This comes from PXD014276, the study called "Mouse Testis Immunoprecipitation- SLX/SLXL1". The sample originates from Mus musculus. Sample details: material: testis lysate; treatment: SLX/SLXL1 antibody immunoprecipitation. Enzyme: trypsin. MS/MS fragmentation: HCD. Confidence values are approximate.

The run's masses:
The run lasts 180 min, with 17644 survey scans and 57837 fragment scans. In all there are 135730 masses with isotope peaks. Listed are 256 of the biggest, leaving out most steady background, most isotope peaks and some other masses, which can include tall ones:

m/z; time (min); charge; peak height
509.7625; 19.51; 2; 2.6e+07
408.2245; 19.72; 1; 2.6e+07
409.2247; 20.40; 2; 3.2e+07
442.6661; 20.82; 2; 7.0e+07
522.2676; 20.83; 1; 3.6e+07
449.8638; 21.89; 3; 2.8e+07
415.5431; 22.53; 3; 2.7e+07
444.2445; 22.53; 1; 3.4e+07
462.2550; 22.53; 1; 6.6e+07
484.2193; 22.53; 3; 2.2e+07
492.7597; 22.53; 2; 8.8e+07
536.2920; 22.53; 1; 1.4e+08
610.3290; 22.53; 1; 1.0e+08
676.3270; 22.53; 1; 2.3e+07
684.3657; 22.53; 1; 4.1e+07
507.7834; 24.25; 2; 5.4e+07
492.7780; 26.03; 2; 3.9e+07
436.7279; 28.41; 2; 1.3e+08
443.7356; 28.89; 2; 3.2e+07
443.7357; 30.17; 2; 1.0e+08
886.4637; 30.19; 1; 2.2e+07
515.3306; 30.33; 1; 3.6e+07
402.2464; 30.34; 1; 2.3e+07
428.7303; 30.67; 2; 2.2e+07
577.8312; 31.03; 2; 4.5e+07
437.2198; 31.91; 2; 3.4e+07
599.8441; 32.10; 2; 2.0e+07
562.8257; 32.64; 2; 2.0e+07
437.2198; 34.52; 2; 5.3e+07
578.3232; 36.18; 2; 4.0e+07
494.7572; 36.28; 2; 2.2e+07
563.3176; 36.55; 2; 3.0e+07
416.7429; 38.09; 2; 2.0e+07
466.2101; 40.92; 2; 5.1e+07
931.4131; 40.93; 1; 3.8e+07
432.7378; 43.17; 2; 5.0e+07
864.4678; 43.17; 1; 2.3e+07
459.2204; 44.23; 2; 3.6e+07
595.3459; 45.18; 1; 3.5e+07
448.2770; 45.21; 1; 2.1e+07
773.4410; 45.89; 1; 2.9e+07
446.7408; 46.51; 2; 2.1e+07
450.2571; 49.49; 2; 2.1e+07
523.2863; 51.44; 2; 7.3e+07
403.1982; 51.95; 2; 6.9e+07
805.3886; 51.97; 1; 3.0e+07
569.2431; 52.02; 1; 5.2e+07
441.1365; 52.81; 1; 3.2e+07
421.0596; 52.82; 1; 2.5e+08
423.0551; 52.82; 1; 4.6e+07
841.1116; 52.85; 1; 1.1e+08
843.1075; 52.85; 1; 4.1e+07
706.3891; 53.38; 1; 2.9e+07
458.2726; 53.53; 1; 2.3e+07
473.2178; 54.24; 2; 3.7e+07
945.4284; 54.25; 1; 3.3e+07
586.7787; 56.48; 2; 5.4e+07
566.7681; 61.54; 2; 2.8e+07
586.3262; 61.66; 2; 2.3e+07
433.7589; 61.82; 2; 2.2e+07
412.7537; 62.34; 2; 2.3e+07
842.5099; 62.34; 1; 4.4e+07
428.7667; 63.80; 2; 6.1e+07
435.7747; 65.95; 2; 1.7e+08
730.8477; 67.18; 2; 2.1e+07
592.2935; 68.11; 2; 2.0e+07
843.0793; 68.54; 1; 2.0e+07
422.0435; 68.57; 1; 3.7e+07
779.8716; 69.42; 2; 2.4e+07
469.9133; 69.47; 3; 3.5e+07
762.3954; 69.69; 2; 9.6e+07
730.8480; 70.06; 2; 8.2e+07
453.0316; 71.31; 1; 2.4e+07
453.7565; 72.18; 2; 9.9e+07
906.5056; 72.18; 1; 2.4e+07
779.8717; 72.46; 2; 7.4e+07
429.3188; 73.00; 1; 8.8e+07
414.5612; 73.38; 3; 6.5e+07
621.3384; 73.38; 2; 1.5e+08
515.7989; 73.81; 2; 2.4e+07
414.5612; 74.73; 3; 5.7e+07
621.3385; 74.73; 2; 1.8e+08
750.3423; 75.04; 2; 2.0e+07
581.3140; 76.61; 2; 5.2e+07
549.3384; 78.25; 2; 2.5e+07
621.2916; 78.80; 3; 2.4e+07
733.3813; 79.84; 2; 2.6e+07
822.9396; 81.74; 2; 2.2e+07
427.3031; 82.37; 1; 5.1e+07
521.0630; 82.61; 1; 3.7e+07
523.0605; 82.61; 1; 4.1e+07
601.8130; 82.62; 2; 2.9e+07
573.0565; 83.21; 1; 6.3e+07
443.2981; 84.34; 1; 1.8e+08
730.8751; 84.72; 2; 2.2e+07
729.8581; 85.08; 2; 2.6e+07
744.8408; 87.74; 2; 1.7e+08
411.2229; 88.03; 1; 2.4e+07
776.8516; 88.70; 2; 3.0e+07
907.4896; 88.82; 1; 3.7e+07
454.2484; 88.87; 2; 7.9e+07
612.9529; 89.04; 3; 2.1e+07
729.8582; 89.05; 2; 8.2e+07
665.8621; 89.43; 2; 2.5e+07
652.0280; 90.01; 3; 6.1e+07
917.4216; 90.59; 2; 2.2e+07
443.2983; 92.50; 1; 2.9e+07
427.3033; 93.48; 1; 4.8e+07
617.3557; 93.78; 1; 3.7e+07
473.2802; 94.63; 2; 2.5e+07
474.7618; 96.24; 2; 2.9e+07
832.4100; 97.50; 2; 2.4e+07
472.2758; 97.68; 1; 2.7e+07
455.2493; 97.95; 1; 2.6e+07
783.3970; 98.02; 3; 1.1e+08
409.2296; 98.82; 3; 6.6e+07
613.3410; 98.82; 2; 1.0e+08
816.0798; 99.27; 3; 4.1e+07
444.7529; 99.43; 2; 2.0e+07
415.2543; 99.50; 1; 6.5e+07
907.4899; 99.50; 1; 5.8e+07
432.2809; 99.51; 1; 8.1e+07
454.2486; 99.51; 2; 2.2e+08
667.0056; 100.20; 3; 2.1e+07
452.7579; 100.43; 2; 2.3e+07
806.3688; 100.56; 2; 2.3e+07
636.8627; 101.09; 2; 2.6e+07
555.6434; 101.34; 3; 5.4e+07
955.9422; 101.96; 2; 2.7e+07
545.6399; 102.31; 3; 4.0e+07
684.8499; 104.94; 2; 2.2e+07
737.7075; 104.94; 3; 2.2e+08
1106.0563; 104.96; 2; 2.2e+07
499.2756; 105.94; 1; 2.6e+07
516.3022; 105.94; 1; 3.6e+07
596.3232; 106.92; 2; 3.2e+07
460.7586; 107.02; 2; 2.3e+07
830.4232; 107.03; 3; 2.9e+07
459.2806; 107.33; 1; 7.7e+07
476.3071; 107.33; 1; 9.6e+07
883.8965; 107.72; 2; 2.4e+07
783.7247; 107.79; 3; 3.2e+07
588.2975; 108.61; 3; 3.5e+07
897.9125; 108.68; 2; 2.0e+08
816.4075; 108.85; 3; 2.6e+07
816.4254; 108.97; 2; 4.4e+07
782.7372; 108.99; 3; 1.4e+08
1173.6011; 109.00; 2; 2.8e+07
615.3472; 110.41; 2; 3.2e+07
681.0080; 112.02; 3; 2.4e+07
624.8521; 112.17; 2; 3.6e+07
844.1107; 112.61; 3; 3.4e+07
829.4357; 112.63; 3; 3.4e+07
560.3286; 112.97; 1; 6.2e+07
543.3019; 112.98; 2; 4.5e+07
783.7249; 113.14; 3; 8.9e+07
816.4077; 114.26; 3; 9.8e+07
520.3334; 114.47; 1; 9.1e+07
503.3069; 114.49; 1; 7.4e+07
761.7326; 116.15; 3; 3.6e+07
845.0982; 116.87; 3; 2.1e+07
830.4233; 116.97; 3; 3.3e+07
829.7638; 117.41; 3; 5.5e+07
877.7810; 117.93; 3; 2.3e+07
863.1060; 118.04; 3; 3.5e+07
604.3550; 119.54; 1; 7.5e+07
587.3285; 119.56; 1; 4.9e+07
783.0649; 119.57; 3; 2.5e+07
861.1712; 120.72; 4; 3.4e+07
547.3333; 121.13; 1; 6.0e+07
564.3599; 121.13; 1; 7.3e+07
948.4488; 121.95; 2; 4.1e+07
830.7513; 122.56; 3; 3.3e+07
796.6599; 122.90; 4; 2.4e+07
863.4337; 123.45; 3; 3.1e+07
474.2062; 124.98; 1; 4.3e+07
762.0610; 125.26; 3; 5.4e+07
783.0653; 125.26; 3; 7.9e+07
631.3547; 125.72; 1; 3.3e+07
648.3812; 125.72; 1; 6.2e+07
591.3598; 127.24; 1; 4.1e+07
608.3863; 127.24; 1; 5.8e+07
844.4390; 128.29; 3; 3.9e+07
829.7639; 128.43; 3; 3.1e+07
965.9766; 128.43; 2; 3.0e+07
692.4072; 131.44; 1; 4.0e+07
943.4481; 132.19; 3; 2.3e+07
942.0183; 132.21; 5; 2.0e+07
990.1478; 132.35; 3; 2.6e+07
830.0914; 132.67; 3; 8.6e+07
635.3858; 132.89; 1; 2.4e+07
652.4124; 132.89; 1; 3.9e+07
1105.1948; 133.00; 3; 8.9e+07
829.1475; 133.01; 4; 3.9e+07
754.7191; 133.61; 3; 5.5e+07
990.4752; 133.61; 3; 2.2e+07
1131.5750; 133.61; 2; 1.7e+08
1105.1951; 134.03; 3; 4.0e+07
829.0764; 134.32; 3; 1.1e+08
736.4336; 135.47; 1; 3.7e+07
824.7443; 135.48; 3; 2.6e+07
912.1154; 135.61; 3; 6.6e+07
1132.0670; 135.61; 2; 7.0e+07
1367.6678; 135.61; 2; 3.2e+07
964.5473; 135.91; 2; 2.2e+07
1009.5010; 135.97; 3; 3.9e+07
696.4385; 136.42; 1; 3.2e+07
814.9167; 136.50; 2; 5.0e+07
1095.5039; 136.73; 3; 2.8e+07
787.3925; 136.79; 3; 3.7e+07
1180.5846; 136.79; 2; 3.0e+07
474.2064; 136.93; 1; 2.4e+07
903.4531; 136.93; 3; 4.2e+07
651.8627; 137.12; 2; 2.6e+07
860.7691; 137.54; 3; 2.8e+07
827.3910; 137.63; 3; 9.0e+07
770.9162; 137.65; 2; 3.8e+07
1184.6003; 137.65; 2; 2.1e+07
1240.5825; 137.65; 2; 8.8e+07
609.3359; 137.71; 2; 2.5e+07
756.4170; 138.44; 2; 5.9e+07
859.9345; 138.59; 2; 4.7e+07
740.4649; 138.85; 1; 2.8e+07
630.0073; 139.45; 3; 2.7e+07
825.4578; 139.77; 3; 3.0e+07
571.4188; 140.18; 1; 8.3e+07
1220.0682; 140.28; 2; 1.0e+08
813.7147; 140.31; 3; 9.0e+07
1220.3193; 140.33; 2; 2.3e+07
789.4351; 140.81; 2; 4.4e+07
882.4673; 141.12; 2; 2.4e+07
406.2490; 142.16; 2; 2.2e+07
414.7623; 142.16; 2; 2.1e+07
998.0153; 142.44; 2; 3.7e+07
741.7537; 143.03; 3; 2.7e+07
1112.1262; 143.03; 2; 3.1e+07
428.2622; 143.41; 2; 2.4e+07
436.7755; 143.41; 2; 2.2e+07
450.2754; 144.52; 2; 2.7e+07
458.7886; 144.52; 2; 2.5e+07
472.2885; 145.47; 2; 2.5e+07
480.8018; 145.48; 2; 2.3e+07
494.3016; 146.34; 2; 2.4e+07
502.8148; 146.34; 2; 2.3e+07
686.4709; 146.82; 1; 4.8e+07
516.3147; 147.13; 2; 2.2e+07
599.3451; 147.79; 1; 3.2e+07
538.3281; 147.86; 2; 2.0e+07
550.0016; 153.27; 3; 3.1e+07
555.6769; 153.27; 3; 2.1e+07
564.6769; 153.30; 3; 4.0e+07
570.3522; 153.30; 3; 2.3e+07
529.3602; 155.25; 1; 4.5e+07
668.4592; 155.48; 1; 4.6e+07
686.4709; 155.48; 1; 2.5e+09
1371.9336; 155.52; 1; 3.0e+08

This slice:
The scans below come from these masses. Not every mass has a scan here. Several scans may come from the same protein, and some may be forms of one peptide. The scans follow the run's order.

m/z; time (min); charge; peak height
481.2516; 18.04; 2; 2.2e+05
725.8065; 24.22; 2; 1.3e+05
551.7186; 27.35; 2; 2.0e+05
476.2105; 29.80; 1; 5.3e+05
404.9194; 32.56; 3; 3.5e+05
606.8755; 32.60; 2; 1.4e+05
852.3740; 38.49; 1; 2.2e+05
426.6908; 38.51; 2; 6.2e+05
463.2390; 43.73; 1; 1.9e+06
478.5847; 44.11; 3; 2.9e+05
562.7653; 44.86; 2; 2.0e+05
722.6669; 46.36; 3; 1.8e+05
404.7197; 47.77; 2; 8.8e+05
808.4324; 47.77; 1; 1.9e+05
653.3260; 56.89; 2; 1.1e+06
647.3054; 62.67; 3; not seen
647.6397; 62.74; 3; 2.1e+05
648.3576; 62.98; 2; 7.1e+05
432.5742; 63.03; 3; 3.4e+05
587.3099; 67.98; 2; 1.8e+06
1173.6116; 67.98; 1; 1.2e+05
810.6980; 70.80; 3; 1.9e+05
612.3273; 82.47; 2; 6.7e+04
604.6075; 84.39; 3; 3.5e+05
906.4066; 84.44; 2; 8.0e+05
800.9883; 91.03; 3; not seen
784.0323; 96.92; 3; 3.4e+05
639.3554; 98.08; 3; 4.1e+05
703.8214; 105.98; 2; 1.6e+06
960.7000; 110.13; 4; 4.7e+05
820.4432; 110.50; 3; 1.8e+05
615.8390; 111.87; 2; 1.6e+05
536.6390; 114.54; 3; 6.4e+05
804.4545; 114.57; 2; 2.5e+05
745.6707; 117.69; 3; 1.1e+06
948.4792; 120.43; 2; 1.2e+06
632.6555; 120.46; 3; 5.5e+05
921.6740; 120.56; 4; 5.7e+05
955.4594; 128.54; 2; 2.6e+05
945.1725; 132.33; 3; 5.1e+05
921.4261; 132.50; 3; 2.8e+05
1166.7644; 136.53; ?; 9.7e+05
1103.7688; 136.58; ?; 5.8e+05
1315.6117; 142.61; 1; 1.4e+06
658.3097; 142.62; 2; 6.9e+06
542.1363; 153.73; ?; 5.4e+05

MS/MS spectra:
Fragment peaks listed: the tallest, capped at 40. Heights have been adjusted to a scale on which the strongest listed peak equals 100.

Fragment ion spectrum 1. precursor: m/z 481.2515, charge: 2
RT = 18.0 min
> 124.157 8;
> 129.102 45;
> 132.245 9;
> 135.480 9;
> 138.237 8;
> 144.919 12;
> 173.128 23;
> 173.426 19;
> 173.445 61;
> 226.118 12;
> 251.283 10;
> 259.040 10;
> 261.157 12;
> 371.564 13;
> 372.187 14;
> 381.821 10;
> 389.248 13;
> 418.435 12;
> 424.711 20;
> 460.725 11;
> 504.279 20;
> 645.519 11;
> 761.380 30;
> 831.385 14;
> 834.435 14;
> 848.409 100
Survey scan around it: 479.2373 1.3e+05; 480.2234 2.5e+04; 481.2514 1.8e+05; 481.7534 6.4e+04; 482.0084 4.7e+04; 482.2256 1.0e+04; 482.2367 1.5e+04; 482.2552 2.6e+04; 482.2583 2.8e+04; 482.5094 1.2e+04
Matched peaks:
  848.409 y7
  129.102 y1-H2O
  761.380 y6
  173.128 a2
  504.279 y4
  424.711 y7²⁺
  831.385 y7-NH3
  372.187 y6-H2O²⁺
  389.248 y3
  261.157 y2
Matches:
1. ISEQDKNK - confident
From: Heat shock-related 70 kDa protein 2 (Hspa2, P17156)

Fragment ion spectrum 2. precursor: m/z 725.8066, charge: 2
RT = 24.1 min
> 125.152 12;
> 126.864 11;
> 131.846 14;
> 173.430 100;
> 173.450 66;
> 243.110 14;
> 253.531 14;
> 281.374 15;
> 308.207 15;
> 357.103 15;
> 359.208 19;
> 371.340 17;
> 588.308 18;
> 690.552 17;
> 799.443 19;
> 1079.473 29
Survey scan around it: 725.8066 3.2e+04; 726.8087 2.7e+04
Matched peaks:
  1079.473 y10
  359.208 y3
  588.308 y5
  243.110 b2
Matches:
1. NQESSSDDQTPSR - probable
From: NK-tumor recognition protein (Nktr, P30415)

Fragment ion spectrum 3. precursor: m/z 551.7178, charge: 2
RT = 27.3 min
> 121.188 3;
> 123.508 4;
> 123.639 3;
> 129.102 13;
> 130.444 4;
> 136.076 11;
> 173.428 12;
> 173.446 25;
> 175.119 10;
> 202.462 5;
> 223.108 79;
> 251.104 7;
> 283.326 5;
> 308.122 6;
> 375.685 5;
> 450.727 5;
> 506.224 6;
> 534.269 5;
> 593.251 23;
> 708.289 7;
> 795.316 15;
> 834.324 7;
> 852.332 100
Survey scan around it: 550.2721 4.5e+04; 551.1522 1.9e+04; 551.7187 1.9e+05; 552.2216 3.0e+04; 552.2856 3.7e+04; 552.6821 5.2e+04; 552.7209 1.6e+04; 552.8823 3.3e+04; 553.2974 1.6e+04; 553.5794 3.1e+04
Matched peaks:
  852.332 y8
  223.108 a2
  593.251 y5
  795.316 y7
  136.076 imm Y
  175.119 y1
  834.324 y8-H2O
  708.289 y6
  251.104 b2
  506.224 y4
  308.122 b3
Matches:
1. SYGSDSESDR - confident
From: NK-tumor recognition protein (Nktr, P30415)

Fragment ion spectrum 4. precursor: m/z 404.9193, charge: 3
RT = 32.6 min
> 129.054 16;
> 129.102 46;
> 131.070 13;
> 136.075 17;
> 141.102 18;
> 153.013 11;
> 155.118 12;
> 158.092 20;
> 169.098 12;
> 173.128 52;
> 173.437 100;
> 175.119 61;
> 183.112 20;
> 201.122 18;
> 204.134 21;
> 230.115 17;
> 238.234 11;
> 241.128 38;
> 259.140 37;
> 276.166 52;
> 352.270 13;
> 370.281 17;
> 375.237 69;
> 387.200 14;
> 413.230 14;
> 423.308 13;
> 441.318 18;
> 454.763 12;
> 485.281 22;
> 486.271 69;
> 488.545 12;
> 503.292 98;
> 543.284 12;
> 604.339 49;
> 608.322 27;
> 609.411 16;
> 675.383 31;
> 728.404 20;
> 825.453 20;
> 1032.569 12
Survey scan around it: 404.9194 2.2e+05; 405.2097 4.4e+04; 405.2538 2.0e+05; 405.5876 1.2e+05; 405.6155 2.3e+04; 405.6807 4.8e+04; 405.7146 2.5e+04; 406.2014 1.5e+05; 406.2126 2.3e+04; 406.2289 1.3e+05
Matched peaks:
  503.292 y4
  486.271 y4-NH3
  375.237 y3
  175.119 y1
  276.166 y2
  173.128 VT-CO internal
  604.339 y5
  129.102 b2²⁺
  259.140 y2-NH3
  675.383 y6
  485.281 y4-H2O
  183.112 VT-H2O internal
  728.404 y7-H2O
  158.092 y1-NH3
  825.453 y8-H2O
  141.102 PA-CO internal
  201.122 VT internal
  230.115 TQ internal
  370.281 b3
  609.411 b6
  413.230 y8-H2O²⁺
  352.270 b3-H2O
  169.098 PA internal
Matches:
1. KKLPAATQVTR - confident
From: Coiled-coil domain-containing protein 160 (Ccdc160, Q3UYG1)

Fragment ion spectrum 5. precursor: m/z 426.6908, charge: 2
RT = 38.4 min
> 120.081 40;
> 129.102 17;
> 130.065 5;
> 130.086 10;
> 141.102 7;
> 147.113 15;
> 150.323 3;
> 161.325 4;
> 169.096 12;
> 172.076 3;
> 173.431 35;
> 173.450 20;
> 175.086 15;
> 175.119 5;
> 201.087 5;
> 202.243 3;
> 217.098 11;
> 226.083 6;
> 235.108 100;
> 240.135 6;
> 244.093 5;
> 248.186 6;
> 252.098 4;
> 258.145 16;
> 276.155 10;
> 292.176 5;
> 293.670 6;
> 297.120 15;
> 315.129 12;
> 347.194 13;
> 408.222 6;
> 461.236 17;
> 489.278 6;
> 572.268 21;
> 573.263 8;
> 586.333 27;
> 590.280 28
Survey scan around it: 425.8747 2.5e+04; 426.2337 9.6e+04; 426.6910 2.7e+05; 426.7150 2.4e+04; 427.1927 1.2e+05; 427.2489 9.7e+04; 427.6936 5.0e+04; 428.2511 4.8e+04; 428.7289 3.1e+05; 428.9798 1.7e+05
Matched peaks:
  235.108 a2
  120.081 imm F
  590.280 y5
  572.268 y5-H2O
  461.236 y4
  129.102 y1-H2O
  258.145 y2-H2O
  297.120 ENA-H2O internal
  147.113 y1
  347.194 y3
  315.129 ENA internal
  130.086 y1-NH3
  276.155 y2
  226.083 EN-H2O internal
  244.093 EN internal
  201.087 AE internal
Matches:
1. DFENAEK - probable
From: Coiled-coil domain-containing protein 160 (Ccdc160, Q3UYG1)

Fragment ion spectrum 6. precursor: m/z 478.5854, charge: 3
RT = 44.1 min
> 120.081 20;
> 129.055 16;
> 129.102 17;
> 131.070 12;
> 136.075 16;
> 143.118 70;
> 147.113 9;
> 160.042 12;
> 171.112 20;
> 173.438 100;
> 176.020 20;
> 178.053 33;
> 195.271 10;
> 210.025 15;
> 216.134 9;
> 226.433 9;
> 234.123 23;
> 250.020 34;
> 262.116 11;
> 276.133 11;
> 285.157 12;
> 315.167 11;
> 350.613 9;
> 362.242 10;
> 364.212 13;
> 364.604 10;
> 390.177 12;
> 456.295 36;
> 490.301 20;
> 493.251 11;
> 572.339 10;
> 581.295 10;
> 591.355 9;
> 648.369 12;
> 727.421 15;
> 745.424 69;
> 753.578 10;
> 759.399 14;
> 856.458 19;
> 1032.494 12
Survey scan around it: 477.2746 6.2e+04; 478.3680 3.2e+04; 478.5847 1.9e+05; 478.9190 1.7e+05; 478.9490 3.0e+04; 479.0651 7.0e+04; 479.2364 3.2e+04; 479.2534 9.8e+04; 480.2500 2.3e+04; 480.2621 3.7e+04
Matched peaks:
  143.118 a2
  745.424 y8
  490.301 y5
  120.081 imm F
  171.112 b2
  856.458 y9-H2O
  129.102 y1-H2O
  727.421 y8-H2O
  364.212 y8-H2O²⁺
  648.369 y7
  285.157 b3
  390.177 NFQ internal
  493.251 y10-NH3²⁺
  362.242 y3
  147.113 y1
  591.355 y6
Matches:
1. AVNFQEPGTGASKK - confident
From: Coiled-coil domain-containing protein 160 (Ccdc160, Q3UYG1)

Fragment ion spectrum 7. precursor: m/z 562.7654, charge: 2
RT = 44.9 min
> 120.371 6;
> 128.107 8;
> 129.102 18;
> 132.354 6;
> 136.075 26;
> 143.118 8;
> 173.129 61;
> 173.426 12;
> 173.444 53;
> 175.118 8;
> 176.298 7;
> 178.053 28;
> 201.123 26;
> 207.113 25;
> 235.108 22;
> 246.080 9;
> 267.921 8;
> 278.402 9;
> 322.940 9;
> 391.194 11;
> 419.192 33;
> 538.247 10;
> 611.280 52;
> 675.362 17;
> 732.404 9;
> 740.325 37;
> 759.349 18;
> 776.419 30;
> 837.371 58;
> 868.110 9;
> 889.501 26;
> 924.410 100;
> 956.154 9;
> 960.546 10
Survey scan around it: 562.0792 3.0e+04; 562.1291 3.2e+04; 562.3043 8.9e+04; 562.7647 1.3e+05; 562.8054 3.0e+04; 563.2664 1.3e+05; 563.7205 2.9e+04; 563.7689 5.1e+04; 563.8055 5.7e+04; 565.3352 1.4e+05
Matched peaks:
  924.410 y8
  173.129 a2
  837.371 y7
  611.280 y5
  740.325 y6
  419.192 y7²⁺
  201.123 b2
  136.075 imm Y
  391.194 y3
  175.118 y1
Matches:
1. TVSPEGYSER - confident
From: NK-tumor recognition protein (Nktr, P30415)

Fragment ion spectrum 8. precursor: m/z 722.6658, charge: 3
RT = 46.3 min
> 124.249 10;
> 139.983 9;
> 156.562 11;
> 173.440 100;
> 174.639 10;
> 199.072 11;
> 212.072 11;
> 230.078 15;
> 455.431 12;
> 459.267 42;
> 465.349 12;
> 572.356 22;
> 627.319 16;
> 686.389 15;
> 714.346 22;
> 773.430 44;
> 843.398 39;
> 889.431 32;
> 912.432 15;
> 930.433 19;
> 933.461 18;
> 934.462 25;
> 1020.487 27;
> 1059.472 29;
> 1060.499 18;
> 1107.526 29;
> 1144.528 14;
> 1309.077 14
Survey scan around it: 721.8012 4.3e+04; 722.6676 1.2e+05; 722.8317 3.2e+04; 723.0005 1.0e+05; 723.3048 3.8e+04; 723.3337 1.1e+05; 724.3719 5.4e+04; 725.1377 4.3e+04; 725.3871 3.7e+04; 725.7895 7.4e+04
Matched peaks:
  773.430 y7
  459.267 y4
  843.398 b8
  1107.526 y10
  1059.472 b10
  1020.487 y9
  572.356 y5
  714.346 b7
  930.433 b9
  933.461 y8
  627.319 b6
  686.389 y6
  912.432 b9-H2O
Matches:
1. RPQSSASESESSC[Carbamidomethyl]SNLGNIR - confident
From: NK-tumor recognition protein (Nktr, P30415)

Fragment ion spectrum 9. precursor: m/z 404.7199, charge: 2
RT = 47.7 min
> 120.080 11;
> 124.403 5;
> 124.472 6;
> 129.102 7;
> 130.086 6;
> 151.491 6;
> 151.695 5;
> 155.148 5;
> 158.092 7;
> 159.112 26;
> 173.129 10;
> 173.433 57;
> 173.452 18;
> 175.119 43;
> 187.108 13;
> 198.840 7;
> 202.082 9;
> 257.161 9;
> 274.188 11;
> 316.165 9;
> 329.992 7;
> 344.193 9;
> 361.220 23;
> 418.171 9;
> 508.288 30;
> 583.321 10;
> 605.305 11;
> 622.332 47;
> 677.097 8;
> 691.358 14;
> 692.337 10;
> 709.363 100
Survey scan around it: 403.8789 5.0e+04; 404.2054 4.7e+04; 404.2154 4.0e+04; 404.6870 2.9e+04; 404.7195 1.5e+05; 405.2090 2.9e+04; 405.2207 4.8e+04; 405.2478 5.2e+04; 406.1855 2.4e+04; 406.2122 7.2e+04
Matched peaks:
  709.363 y6
  622.332 y5
  175.119 y1
  508.288 y4
  159.112 a2
  361.220 y3
  691.358 y6-H2O
  187.108 b2
  605.305 y5-NH3
  274.188 y2
  120.080 imm F
  692.337 y6-NH3
  344.193 y3-NH3
  257.161 y2-NH3
  202.082 SN internal
  158.092 y1-NH3
Matches:
1. VSNFSVR - confident
From: Coiled-coil domain-containing protein 160 (Ccdc160, Q3UYG1)

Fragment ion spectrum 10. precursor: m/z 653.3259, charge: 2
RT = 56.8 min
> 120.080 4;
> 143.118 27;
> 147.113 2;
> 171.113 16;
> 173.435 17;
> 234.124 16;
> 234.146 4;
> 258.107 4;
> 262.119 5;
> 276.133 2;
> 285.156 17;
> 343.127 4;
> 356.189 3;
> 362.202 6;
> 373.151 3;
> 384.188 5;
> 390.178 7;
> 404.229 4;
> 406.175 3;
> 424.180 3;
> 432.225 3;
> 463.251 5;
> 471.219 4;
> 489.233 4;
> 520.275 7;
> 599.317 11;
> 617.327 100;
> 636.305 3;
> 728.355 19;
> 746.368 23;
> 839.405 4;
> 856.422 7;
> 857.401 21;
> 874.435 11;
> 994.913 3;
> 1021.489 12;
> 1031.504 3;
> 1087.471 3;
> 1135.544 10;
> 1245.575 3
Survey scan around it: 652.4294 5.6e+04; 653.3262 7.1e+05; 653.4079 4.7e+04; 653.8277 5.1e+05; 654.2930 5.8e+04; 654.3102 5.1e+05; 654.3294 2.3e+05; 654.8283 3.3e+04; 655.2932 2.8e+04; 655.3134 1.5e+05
Compared with scan 6, the neutral mass is about 128.10 Da lighter. Recurring here: scan 6's b2, b3 and y1. Moved by the same mass: that scan's y3 to 234.146 (y2 here), y5 to 362.202 (y4 here), y6 to 463.251 (y5 here), y7 to 520.275 (y6 here), y8 to 617.327 (y7 here).
Matched peaks:
  617.327 y7
  143.118 a2
  746.368 y8
  857.401 y9-NH3
  728.355 y8-H2O
  285.156 b3
  234.124 NF-CO internal
  171.113 b2
  1021.489 y10
  599.317 y7-H2O
  874.435 y9
  1135.544 y11
  520.275 y6
  390.178 NFQ internal
  856.422 y9-H2O
  362.202 y4
  384.188 PGTGA internal
  262.119 NF internal
  463.251 y5
  404.229 a4
  120.080 imm F
  471.219 PGTGAS internal
  258.107 QE internal
  234.146 y2
  432.225 b4
  147.113 y1
  276.133 FQ internal
Matches:
1. AVNFQEPGTGASK - confident
From: Coiled-coil domain-containing protein 160 (Ccdc160, Q3UYG1)

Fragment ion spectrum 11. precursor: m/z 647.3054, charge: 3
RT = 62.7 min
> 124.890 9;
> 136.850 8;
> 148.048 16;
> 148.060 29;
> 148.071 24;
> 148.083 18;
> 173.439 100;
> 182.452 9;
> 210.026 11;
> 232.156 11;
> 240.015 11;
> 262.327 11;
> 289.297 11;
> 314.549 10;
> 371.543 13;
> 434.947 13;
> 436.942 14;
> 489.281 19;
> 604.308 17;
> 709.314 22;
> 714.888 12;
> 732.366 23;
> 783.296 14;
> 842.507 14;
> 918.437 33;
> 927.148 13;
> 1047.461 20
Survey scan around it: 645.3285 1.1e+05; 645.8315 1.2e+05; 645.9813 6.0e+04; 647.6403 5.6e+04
Matched peaks:
  918.437 y8
  732.366 y6
  709.314 b6
  1047.461 y9
  489.281 y4
  604.308 y5
Matches:
1. KDYSSQIAEGEQDSNLR - probable
From: Coiled-coil domain-containing protein 160 (Ccdc160, Q3UYG1)

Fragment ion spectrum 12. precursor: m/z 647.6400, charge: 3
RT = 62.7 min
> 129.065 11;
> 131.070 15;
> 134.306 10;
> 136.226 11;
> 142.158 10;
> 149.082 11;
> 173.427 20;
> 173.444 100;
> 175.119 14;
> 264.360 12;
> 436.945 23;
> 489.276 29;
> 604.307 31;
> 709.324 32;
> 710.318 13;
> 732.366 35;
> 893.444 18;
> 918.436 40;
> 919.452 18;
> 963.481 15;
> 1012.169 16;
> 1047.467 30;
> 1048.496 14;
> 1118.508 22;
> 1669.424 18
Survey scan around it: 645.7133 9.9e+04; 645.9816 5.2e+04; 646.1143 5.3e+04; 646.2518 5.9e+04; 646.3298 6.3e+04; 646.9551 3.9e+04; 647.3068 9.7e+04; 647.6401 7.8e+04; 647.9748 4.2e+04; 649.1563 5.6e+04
Matched peaks:
  918.436 y8
  732.366 y6
  709.324 b6
  604.307 y5
  1047.467 y9
  489.276 y4
  1118.508 y10
  893.444 b8
  175.119 y1
Matches:
1. KDYSSQIAEGEQDSNLR selected as M+1 - confident
From: Coiled-coil domain-containing protein 160 (Ccdc160, Q3UYG1)

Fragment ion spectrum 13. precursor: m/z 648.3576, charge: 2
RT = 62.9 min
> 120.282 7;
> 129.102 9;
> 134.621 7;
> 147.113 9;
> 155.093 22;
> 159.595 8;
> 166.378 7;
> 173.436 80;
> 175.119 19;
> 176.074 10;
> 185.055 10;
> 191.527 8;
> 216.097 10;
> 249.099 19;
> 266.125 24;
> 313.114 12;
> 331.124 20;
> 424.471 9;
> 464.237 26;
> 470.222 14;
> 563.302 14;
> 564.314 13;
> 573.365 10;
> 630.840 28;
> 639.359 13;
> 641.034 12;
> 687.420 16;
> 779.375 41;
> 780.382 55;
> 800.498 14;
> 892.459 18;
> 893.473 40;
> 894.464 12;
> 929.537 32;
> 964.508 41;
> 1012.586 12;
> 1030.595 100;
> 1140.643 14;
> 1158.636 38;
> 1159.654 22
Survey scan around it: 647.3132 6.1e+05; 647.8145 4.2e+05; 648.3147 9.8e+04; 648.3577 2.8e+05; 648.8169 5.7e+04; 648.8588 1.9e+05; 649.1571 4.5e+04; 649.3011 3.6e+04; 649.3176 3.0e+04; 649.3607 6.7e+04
Matched peaks:
  1030.595 y9
  1158.636 y10
  929.537 y8
  266.125 b2
  249.099 b2-NH3
  175.119 y1
  687.420 y6
  1140.643 y10-H2O
  800.498 y7
  639.359 parent-H2O²⁺
  1012.586 y9-H2O
  573.365 y5
Matches:
1. HQTELNTALLR - confident
From: Coiled-coil domain-containing protein 160 (Ccdc160, Q3UYG1)
Probable second peptide in the scan: DSQALSEVTTDK (2+), giving y1 147.113, b3 331.124, y4 464.237, y5 563.302, y7 779.375, y8 892.459

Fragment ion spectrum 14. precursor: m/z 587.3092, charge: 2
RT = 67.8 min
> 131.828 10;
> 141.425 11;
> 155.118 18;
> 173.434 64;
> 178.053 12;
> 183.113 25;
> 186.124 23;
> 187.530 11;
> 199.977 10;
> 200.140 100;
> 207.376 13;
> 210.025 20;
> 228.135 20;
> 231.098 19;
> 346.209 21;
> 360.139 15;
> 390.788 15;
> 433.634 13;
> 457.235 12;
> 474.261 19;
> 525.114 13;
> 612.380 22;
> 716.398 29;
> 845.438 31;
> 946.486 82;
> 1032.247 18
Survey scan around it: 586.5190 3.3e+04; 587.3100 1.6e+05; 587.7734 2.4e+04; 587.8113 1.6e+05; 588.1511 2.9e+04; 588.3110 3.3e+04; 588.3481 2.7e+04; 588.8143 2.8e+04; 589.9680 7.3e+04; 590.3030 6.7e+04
Matched peaks:
  200.140 a2
  946.486 y8
  845.438 y7
  716.398 y6
  346.209 y3
  228.135 b2
  231.098 TE internal
  360.139 TEE internal
Matches:
1. NLTEELQQAK - confident
From: Coiled-coil domain-containing protein 160 (Ccdc160, Q3UYG1)

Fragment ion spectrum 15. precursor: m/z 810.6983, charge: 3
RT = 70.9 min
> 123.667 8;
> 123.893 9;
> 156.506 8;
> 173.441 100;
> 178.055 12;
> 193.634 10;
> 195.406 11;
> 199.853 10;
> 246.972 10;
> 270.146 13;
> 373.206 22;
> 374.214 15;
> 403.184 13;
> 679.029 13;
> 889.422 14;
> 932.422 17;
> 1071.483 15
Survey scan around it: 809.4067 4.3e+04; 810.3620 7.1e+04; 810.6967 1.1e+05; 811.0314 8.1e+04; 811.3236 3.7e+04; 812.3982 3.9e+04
Matched peaks:
  373.206 y3
  932.422 y17²⁺
  1071.483 y19²⁺
  270.146 b3-H2O
  403.184 b4
Matches:
1. SSLDYSSDSDQSHVQVYSAPEK selected as M+1 - possible
From: NK-tumor recognition protein (Nktr, P30415), if the peptide is right

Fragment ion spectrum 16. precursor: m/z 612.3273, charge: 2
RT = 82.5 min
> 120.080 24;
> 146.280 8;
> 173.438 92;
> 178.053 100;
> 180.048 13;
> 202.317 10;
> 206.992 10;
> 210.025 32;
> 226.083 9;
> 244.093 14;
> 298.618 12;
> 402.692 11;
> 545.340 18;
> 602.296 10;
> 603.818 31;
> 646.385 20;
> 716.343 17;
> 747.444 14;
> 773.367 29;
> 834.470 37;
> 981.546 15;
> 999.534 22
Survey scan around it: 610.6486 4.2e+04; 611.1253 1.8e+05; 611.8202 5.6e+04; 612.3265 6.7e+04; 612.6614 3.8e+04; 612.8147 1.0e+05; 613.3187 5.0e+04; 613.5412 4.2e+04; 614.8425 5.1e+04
Matched peaks: none
Matches: no peptide assigned

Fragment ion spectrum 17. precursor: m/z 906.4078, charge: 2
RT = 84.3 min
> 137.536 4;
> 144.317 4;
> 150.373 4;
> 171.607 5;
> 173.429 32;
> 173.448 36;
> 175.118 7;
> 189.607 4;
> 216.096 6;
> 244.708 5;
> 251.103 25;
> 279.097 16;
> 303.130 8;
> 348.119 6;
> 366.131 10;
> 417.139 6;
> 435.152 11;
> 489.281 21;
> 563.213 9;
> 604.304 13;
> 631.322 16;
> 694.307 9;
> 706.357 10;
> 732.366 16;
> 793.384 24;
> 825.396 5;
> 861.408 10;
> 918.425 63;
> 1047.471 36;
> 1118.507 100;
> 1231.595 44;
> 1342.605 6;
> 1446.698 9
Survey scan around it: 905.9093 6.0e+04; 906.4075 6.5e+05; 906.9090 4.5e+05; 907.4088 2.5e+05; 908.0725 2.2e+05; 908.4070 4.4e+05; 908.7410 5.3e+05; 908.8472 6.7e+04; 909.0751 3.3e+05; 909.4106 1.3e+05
Relative to scan 11, the neutral mass is about 128.09 Da lighter. The peaks in common include that scan's y4, y5, y6, y8 and y9.
Matched peaks:
  1118.507 y10
  918.425 y8
  1231.595 y11
  1047.471 y9
  251.103 a2
  489.281 y4
  279.097 b2
  732.366 y6
  604.304 y5
  435.152 b4-H2O
  366.131 b3
  861.408 y7
  1446.698 y13
  563.213 b5-H2O
  694.307 b6
  303.130 SSQ internal
  175.118 y1
  348.119 b3-H2O
  216.096 SQ internal
Matches:
1. DYSSQIAEGEQDSNLR - confident
From: Coiled-coil domain-containing protein 160 (Ccdc160, Q3UYG1)

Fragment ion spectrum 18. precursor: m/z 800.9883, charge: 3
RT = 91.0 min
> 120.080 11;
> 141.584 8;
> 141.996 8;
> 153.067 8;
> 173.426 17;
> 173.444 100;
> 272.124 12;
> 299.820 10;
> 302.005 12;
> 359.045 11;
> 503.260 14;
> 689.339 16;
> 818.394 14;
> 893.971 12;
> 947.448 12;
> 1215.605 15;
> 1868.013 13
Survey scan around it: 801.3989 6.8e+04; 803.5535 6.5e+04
Matched peaks:
  689.339 y5
  503.260 y4
  818.394 y6
  120.080 imm F
Matches:
1. ETQDSGSGNDDGGFSEEWEAQR - possible
From: Presenilin-1 (Psen1, P49769), if the peptide is right

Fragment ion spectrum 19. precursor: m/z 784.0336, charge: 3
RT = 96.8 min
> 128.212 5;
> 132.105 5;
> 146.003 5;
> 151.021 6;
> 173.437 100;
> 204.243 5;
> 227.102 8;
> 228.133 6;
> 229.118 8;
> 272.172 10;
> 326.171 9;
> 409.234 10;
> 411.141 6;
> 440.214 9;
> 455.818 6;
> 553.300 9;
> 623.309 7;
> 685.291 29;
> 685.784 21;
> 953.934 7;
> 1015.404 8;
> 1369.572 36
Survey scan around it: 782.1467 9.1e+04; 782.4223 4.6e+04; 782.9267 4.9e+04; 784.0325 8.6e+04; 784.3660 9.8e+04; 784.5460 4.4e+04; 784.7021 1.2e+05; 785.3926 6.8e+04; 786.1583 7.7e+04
Matched peaks:
  1369.572 y11
  685.291 y11²⁺
  409.234 y3
  272.172 y2
  326.171 PEV internal
  553.300 PEVNI internal
  440.214 PEVN internal
  229.118 b2
  1015.404 y8
  623.309 b6-H2O
Matches:
1. LDSPEVNIIPEQDEC[Carbamidomethyl]MAHPR - probable
From: NK-tumor recognition protein (Nktr, P30415)

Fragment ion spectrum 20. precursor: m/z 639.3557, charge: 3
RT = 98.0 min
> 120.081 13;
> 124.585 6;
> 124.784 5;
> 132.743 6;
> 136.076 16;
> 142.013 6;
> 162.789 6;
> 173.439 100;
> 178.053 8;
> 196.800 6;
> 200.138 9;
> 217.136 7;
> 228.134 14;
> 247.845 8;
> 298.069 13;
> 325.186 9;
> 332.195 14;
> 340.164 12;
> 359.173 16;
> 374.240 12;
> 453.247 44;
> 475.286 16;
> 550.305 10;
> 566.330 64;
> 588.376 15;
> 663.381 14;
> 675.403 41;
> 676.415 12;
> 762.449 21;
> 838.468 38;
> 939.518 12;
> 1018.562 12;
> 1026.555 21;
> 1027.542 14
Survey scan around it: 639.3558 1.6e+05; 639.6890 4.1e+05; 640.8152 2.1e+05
Matched peaks:
  566.330 b5
  453.247 b4
  675.403 y6
  838.468 y7
  1026.555 y9
  762.449 b7
  475.286 y4
  136.076 imm Y
  588.376 y5
  332.195 b6²⁺
  228.134 VQ internal
  663.381 b6
  340.164 b3
  374.240 y3
  939.518 y8
  200.138 VQ-CO internal
  325.186 PVQ internal
Matches:
1. TTHLLPVQSTYSLTNIK - confident
From: NK-tumor recognition protein (Nktr, P30415)

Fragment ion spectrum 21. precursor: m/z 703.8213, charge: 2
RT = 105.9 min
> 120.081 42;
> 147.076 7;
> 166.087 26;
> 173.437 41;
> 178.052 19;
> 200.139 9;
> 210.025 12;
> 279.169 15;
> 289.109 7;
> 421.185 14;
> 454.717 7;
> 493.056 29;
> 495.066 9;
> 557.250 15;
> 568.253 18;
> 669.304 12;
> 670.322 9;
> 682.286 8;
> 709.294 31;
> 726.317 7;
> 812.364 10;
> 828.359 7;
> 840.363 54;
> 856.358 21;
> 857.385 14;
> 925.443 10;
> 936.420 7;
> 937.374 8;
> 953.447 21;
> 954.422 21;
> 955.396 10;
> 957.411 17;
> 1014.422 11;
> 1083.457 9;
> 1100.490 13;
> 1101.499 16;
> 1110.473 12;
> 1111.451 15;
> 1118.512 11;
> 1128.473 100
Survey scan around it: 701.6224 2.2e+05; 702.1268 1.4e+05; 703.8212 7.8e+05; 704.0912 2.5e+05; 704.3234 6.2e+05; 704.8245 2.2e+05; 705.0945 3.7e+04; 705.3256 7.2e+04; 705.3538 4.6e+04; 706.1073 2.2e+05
Matched peaks:
  1128.473 b11
  120.081 imm F
  709.294 b7
  166.087 y1
  856.358 b8
  568.253 PADHF internal
  957.411 b9
  1101.499 y10-NH3
  1111.451 b11-NH3
  279.169 y2
  421.185 PADH internal
  669.304 PADHFT internal
  1110.473 b11-H2O
  1118.512 y10
  1014.422 b10
  828.359 a8
  289.109 b3
  147.076 a2
Matches:
1. SSNPADHFTGNIF - confident
From: Coiled-coil domain-containing protein 160 (Ccdc160, Q3UYG1)

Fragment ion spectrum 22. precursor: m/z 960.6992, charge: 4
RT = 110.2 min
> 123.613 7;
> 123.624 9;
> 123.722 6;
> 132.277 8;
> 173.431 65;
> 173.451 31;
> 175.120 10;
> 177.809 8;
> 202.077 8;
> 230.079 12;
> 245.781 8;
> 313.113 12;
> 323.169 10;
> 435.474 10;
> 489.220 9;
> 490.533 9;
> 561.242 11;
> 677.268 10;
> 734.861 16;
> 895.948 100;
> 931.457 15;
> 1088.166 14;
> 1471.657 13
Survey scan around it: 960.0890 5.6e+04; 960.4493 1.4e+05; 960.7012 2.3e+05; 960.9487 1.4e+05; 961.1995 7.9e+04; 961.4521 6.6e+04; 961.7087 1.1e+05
Matched peaks:
  895.948 y16²⁺
  734.861 y13²⁺
  931.457 y17²⁺
  230.079 b2
  313.113 b3-H2O
  175.120 y1
Matches:
1. DNTFTPFLNEHDFQEAAAPPQPLSEQSSADNHKR selected as M+1 - possible
From: Coiled-coil domain-containing protein 160 (Ccdc160, Q3UYG1), if the peptide is right

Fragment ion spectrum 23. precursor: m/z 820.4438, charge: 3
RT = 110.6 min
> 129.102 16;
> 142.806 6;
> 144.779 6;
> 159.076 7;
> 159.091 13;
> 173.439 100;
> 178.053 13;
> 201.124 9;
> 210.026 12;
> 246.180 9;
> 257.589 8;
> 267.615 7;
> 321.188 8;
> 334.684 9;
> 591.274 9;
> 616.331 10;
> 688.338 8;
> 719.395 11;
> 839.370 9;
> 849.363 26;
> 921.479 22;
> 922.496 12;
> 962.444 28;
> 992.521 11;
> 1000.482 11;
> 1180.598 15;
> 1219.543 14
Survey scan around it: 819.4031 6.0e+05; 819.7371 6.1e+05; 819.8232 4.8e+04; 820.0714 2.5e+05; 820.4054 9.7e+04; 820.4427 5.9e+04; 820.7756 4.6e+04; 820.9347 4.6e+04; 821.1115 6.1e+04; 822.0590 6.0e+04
Matched peaks:
  921.479 y9
  129.102 y1-H2O
  1180.598 y12
  159.091 imm W
  992.521 y10
  719.395 y7
  246.180 y2
Matches:
1. WKPLQGVGNLSVSTATTSSALDVK - possible
From: NK-tumor recognition protein (Nktr, P30415), if the peptide is right

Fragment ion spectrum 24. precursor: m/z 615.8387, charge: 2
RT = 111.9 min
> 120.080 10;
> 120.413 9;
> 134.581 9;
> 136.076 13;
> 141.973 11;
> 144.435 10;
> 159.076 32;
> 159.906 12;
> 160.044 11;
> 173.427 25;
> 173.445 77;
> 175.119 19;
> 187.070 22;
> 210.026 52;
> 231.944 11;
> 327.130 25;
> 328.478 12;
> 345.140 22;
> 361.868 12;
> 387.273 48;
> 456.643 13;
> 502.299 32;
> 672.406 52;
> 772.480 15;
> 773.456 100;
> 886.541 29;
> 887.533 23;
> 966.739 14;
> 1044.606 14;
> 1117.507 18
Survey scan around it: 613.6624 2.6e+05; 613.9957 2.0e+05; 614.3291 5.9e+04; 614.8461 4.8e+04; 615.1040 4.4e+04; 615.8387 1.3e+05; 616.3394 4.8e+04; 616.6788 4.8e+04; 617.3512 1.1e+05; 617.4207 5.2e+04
Matched peaks:
  773.456 y7
  672.406 y6
  387.273 y3
  502.299 y4
  159.076 a2
  886.541 y8
  327.130 b4-H2O
  187.070 b2
  345.140 b4
  175.119 y1
  1044.606 y10
Matches:
1. DAGTITGLN[Deamidated]VLR - confident
From: Heat shock-related 70 kDa protein 2 (Hspa2, P17156)

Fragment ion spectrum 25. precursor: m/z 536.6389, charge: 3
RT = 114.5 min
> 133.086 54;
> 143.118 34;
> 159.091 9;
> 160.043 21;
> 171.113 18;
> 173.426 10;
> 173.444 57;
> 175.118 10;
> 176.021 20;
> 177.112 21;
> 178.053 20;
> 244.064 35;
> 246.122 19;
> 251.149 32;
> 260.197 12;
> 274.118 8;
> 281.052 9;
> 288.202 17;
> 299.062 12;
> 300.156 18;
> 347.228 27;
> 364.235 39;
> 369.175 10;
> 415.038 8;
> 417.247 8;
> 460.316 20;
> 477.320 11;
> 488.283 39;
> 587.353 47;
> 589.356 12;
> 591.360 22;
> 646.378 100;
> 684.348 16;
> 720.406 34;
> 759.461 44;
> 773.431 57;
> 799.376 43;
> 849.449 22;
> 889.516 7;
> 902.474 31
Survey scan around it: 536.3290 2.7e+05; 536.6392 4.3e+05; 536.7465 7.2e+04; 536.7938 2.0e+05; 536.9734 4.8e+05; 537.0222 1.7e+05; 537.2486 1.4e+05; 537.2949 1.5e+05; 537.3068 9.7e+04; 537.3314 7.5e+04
Matched peaks:
  646.378 y6
  759.461 y7
  364.235 b3
  720.406 b6
  251.149 b2
  347.228 y3
  849.449 b7
  591.360 b5
  460.316 y4
  589.356 y5
  260.197 y2
  477.320 b4
Matches:
1. LHLLNEELGELSLK - confident
From: Coiled-coil domain-containing protein 160 (Ccdc160, Q3UYG1)
Probable second peptide in the scan: GLEWVAEIR (2+), giving b2 171.113, y1 175.118, y2 288.202, b3 300.156, y3 417.247, y4 488.283, y5 587.353, y6 773.431, y7 902.474

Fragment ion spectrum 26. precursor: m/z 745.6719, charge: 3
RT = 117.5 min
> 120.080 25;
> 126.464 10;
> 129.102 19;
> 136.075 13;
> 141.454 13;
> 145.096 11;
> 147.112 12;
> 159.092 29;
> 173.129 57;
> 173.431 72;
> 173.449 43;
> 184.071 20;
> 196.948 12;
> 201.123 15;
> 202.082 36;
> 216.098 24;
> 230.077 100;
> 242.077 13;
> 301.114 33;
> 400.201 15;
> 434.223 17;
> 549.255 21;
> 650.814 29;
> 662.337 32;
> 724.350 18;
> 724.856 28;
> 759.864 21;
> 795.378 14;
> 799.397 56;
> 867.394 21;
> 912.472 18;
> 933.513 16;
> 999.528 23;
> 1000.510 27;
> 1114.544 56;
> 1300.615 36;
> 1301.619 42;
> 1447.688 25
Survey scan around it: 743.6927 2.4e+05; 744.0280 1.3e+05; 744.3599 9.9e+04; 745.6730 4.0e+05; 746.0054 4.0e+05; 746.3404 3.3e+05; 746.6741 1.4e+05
Matched peaks:
  230.077 b2
  173.129 SL-CO internal
  799.397 y7
  1114.544 y10
  1301.619 y11 iso1
  1300.615 y11
  202.082 a2
  301.114 b3
  662.337 y6
  650.814 y11²⁺
  159.092 imm W
  724.856 y12²⁺ iso1
  120.080 imm F
  1447.688 y12
  216.098 NT internal
  549.255 y5
  759.864 y13²⁺
  129.102 y1-H2O
  724.350 y12²⁺
  912.472 y8
  434.223 y4
  201.123 SL internal
  400.201 y7²⁺
  147.112 y1
Matches:
1. NDANTNSAFWDSLHLDDATK - confident
From: Coiled-coil domain-containing protein 160 (Ccdc160, Q3UYG1)

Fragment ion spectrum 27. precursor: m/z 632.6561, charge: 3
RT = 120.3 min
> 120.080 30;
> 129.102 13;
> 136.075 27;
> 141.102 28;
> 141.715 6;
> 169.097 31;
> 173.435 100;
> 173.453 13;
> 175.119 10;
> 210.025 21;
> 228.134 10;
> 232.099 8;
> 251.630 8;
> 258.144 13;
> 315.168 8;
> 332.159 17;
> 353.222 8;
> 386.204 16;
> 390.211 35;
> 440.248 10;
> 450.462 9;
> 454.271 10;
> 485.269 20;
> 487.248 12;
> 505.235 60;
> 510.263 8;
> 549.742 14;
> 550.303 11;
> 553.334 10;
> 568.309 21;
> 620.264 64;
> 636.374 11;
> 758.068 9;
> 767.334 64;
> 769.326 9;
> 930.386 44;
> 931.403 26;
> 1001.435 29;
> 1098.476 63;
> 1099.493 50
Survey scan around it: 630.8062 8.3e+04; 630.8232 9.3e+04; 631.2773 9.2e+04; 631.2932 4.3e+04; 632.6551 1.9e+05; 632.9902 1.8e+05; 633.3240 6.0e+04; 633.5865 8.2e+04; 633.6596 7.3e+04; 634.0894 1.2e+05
Matched peaks:
  620.264 y5
  767.334 y6
  1098.476 y9
  505.235 y4
  930.386 y7
  390.211 y3
  169.097 PA internal
  120.080 imm F
  1001.435 y8
  141.102 PA-CO internal
  136.075 imm Y
  485.269 b5
  332.159 PAY internal
  386.204 b4
  549.742 y9²⁺
  258.144 SAV internal
  228.134 b2
  175.119 y1
  315.168 b3
Matches:
1. VQSAVITVPAYFN[Deamidated]DSQR - confident
From: Heat shock-related 70 kDa protein 2 (Hspa2, P17156)

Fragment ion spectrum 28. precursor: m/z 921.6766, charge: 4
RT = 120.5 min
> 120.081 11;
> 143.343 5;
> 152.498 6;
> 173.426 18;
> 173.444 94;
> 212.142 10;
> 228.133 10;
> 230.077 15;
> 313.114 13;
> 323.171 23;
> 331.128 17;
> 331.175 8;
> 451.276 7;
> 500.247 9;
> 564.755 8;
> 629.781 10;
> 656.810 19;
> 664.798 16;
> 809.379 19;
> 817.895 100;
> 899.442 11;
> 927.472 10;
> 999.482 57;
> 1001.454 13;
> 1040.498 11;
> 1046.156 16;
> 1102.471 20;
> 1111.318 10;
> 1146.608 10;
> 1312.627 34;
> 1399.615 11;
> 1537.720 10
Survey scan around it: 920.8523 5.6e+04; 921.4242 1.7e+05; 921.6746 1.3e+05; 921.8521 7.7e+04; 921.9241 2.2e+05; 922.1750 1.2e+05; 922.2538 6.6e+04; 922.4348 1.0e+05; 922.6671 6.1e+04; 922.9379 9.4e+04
Matched peaks:
  817.895 y15²⁺
  1312.627 y12
  323.171 PPQ internal
  1102.471 y10
  656.810 y12²⁺
  809.379 y15-NH3²⁺
  331.128 b3
  230.077 b2
  313.114 b3-H2O
  120.081 imm F
  1537.720 y14
  228.133 LN internal
Matches:
1. DNTFTPFLNEHDFQEAAAPPQPLSEQSSADNHK selected as M+1 - possible
From: Coiled-coil domain-containing protein 160 (Ccdc160, Q3UYG1), if the peptide is right

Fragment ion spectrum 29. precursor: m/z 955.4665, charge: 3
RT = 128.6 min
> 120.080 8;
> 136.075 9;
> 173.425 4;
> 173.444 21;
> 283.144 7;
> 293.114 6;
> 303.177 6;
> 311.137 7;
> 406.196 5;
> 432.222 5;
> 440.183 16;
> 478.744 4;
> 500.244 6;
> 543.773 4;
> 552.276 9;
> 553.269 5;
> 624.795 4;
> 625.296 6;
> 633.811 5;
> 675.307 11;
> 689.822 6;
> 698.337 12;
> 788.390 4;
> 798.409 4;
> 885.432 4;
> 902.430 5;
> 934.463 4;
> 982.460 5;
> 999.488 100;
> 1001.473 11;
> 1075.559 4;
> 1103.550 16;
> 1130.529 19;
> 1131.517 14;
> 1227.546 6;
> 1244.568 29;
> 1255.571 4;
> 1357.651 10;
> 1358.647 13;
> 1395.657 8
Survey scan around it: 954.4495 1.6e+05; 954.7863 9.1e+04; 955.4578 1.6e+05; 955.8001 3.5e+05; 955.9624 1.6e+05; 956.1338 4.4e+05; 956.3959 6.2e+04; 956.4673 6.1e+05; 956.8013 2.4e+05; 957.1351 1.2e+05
Matched peaks:
  999.488 b16²⁺
  1103.550 y18²⁺
  552.276 y4
  136.075 imm Y
  120.080 imm F
  283.144 a2
  311.137 b2
  982.460 y8
  406.196 y3-NH3
  885.432 b14²⁺
Matches:
1. FYNHPVHFVFHDTKLDAMLEEFK - likely
From: Metal transporter CNNM4 (Cnnm4, Q69ZF7), if the peptide is right

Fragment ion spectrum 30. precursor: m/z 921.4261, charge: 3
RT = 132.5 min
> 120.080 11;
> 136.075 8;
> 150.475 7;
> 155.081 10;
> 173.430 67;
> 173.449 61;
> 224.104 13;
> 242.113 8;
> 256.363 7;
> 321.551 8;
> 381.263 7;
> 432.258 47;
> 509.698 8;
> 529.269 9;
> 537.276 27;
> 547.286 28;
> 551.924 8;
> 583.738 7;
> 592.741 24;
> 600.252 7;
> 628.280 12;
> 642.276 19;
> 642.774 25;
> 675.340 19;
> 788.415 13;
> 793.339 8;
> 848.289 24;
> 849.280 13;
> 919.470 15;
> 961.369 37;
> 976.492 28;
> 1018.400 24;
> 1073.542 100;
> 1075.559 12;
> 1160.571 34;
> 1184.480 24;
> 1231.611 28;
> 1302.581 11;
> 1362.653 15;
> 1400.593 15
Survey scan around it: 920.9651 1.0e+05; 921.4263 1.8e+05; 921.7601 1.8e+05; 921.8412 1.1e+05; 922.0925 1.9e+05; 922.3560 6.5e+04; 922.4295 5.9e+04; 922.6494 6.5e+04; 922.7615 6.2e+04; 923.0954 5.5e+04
Matched peaks:
  1073.542 y10
  432.258 y4
  961.369 b8
  1160.571 y11
  976.492 y9
  547.286 y5
  1231.611 y12
  537.276 y10²⁺
  642.774 b12-H2O²⁺ iso1
  1018.400 b9
  1184.480 b11-H2O
  848.289 b7
  592.741 b11-H2O²⁺
  642.276 b12-H2O²⁺
  675.340 y6
  919.470 y8
  1362.653 y13
  224.104 GPS-H2O internal
  788.415 y7
  120.080 imm F
  155.081 GP internal
  529.269 y5-H2O
  242.113 GPS internal
  509.698 b9²⁺
Matches:
1. SMDHFDDIGPSVVMASPGMIQN[Deamidated]GLSR - confident
From: Cleavage and polyadenylation specificity factor subunit 3 (Cpsf3, Q9QXK7)

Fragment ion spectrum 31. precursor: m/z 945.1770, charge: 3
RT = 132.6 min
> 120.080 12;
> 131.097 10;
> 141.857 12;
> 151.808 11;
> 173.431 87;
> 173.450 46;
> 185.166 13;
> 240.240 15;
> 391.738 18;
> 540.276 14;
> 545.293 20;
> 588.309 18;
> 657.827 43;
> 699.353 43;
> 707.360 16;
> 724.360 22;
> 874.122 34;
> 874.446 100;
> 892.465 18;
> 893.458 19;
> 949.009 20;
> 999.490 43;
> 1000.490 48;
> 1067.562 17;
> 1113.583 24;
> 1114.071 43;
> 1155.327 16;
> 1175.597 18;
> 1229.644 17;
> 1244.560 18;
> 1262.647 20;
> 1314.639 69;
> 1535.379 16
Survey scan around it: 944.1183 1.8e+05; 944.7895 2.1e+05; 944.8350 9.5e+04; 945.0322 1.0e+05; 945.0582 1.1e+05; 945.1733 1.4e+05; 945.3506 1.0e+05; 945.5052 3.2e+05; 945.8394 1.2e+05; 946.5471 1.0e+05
Matched peaks:
  1314.639 y12
  699.353 y6
  657.827 y12²⁺
  874.122 y25³⁺
  1113.583 y21²⁺
  949.009 y18²⁺
  1067.562 b21²⁺
  185.166 a2
Matches:
1. VLPPSLPTMPALTSLPSSTDKPSGPWR selected as M+1 - possible
From: Angiopoietin-related protein 2 (Angptl2, Q9R045), if the peptide is right

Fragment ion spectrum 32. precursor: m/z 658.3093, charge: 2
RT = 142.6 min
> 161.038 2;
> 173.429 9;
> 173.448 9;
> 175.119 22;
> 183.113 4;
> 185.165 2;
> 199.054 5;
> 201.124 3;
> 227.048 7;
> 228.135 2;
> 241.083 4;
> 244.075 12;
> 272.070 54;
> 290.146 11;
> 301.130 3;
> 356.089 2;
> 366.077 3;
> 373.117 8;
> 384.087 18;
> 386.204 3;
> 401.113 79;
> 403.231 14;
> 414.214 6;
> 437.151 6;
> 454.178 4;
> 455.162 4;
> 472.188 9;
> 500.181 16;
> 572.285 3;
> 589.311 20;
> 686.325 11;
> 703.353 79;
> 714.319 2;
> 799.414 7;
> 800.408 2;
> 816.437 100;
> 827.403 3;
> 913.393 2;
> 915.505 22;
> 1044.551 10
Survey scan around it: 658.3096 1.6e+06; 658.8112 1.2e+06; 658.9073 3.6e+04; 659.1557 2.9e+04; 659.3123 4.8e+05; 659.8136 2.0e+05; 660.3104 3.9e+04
Matched peaks:
  816.437 y6
  703.353 y5
  401.113 b3
  272.070 b2
  915.505 y7
  175.119 y1
  589.311 y4
  384.087 b3-NH3
  500.181 b4
  403.231 y3
  244.075 a2
  686.325 y5-NH3
  290.146 y2
  1044.551 y8
  472.188 a4
  373.117 a3
  799.414 y6-NH3
  414.214 INW internal
  241.083 Q[Ammonia-loss]E internal
  386.204 y3-NH3
  301.130 NW internal
  572.285 y4-NH3
  228.135 IN internal
  913.393 b7
Matches:
1. C[Carbamidomethyl]Q[Ammonia-loss]EVINWLDR - probable
From: Heat shock-related 70 kDa protein 2 (Hspa2, P17156)

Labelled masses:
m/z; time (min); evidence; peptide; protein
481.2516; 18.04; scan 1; ISEQDKNK; Hspa2
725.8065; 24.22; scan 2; NQESSSDDQTPSR; Nktr
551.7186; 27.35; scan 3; SYGSDSESDR; Nktr
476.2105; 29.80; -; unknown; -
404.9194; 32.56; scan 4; KKLPAATQVTR; Ccdc160
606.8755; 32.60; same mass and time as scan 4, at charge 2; KKLPAATQVTR; Ccdc160
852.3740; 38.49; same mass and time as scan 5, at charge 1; DFENAEK; Ccdc160
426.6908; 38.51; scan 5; DFENAEK; Ccdc160
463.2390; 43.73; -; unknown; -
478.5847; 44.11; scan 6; AVNFQEPGTGASKK; Ccdc160
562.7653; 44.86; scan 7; TVSPEGYSER; Nktr
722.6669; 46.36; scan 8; RPQSSASESESSC[Carbamidomethyl]SNLGNIR; Nktr
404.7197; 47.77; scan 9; VSNFSVR; Ccdc160
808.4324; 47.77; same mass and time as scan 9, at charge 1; VSNFSVR; Ccdc160
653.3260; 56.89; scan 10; AVNFQEPGTGASK; Ccdc160
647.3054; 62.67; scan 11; KDYSSQIAEGEQDSNLR; Ccdc160
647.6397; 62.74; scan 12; KDYSSQIAEGEQDSNLR selected as M+1; Ccdc160
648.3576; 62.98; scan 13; HQTELNTALLR; Ccdc160
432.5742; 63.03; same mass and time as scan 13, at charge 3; HQTELNTALLR; Ccdc160
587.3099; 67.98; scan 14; NLTEELQQAK; Ccdc160
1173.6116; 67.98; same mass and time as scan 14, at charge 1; NLTEELQQAK; Ccdc160
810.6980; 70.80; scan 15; SSLDYSSDSDQSHVQVYSAPEK selected as M+1 (uncertain); Nktr, if the peptide is right
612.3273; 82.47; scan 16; unknown; -
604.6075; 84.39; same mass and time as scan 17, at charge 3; DYSSQIAEGEQDSNLR; Ccdc160
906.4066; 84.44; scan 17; DYSSQIAEGEQDSNLR; Ccdc160
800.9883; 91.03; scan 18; ETQDSGSGNDDGGFSEEWEAQR (uncertain); Psen1, if the peptide is right
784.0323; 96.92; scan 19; LDSPEVNIIPEQDEC[Carbamidomethyl]MAHPR; Nktr
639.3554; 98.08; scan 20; TTHLLPVQSTYSLTNIK; Nktr
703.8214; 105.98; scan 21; SSNPADHFTGNIF; Ccdc160
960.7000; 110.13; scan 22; DNTFTPFLNEHDFQEAAAPPQPLSEQSSADNHKR selected as M+1 (uncertain); Ccdc160, if the peptide is right
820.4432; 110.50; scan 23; WKPLQGVGNLSVSTATTSSALDVK (uncertain); Nktr, if the peptide is right
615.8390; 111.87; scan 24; DAGTITGLN[Deamidated]VLR; Hspa2
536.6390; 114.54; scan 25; LHLLNEELGELSLK; Ccdc160
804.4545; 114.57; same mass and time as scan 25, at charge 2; LHLLNEELGELSLK; Ccdc160
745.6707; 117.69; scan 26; NDANTNSAFWDSLHLDDATK; Ccdc160
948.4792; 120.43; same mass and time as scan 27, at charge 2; VQSAVITVPAYFN[Deamidated]DSQR; Hspa2
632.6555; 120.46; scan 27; VQSAVITVPAYFN[Deamidated]DSQR; Hspa2
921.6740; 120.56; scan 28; DNTFTPFLNEHDFQEAAAPPQPLSEQSSADNHK selected as M+1 (uncertain); Ccdc160, if the peptide is right
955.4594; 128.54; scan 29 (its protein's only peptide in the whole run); FYNHPVHFVFHDTKLDAMLEEFK (uncertain); Cnnm4, if the peptide is right (rests on one peptide)
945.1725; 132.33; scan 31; VLPPSLPTMPALTSLPSSTDKPSGPWR selected as M+1 (uncertain); Angptl2, if the peptide is right
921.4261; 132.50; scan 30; SMDHFDDIGPSVVMASPGMIQN[Deamidated]GLSR; Cpsf3
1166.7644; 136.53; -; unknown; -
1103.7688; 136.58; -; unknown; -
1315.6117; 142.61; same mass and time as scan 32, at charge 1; C[Carbamidomethyl]Q[Ammonia-loss]EVINWLDR; Hspa2
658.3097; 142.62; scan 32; C[Carbamidomethyl]Q[Ammonia-loss]EVINWLDR; Hspa2
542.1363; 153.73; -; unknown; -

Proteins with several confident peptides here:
- Scans 1, 24, 27 and 32: 4 peptides of Heat shock-related 70 kDa protein 2 (Hspa2, P17156). These scans cover residues 140-156, 161-172, 565-572 and 577-586 of its 633 residues.
- Scans 2, 3, 7, 8, 19 and 20: 6 peptides of NK-tumor recognition protein (Nktr, P30415). These scans cover residues 253-262, 638-654, 945-964, 1146-1165, 1284-1296 and 1429-1438 of its 1453 residues. Scans 15 and 23 may belong here too.
- Scans 4, 5, 6, 9, 10, 11, 12, 13, 14, 17, 21, 25 and 26: 12 peptides of Coiled-coil domain-containing protein 160 (Ccdc160, Q3UYG1). These scans cover residues 47-53, 64-80, 89-108, 123-133, 146-159, 166-172, 185-198, 218-227, 249-259 and 311-323 of its 323 residues. Scans 22 and 28 may belong here too.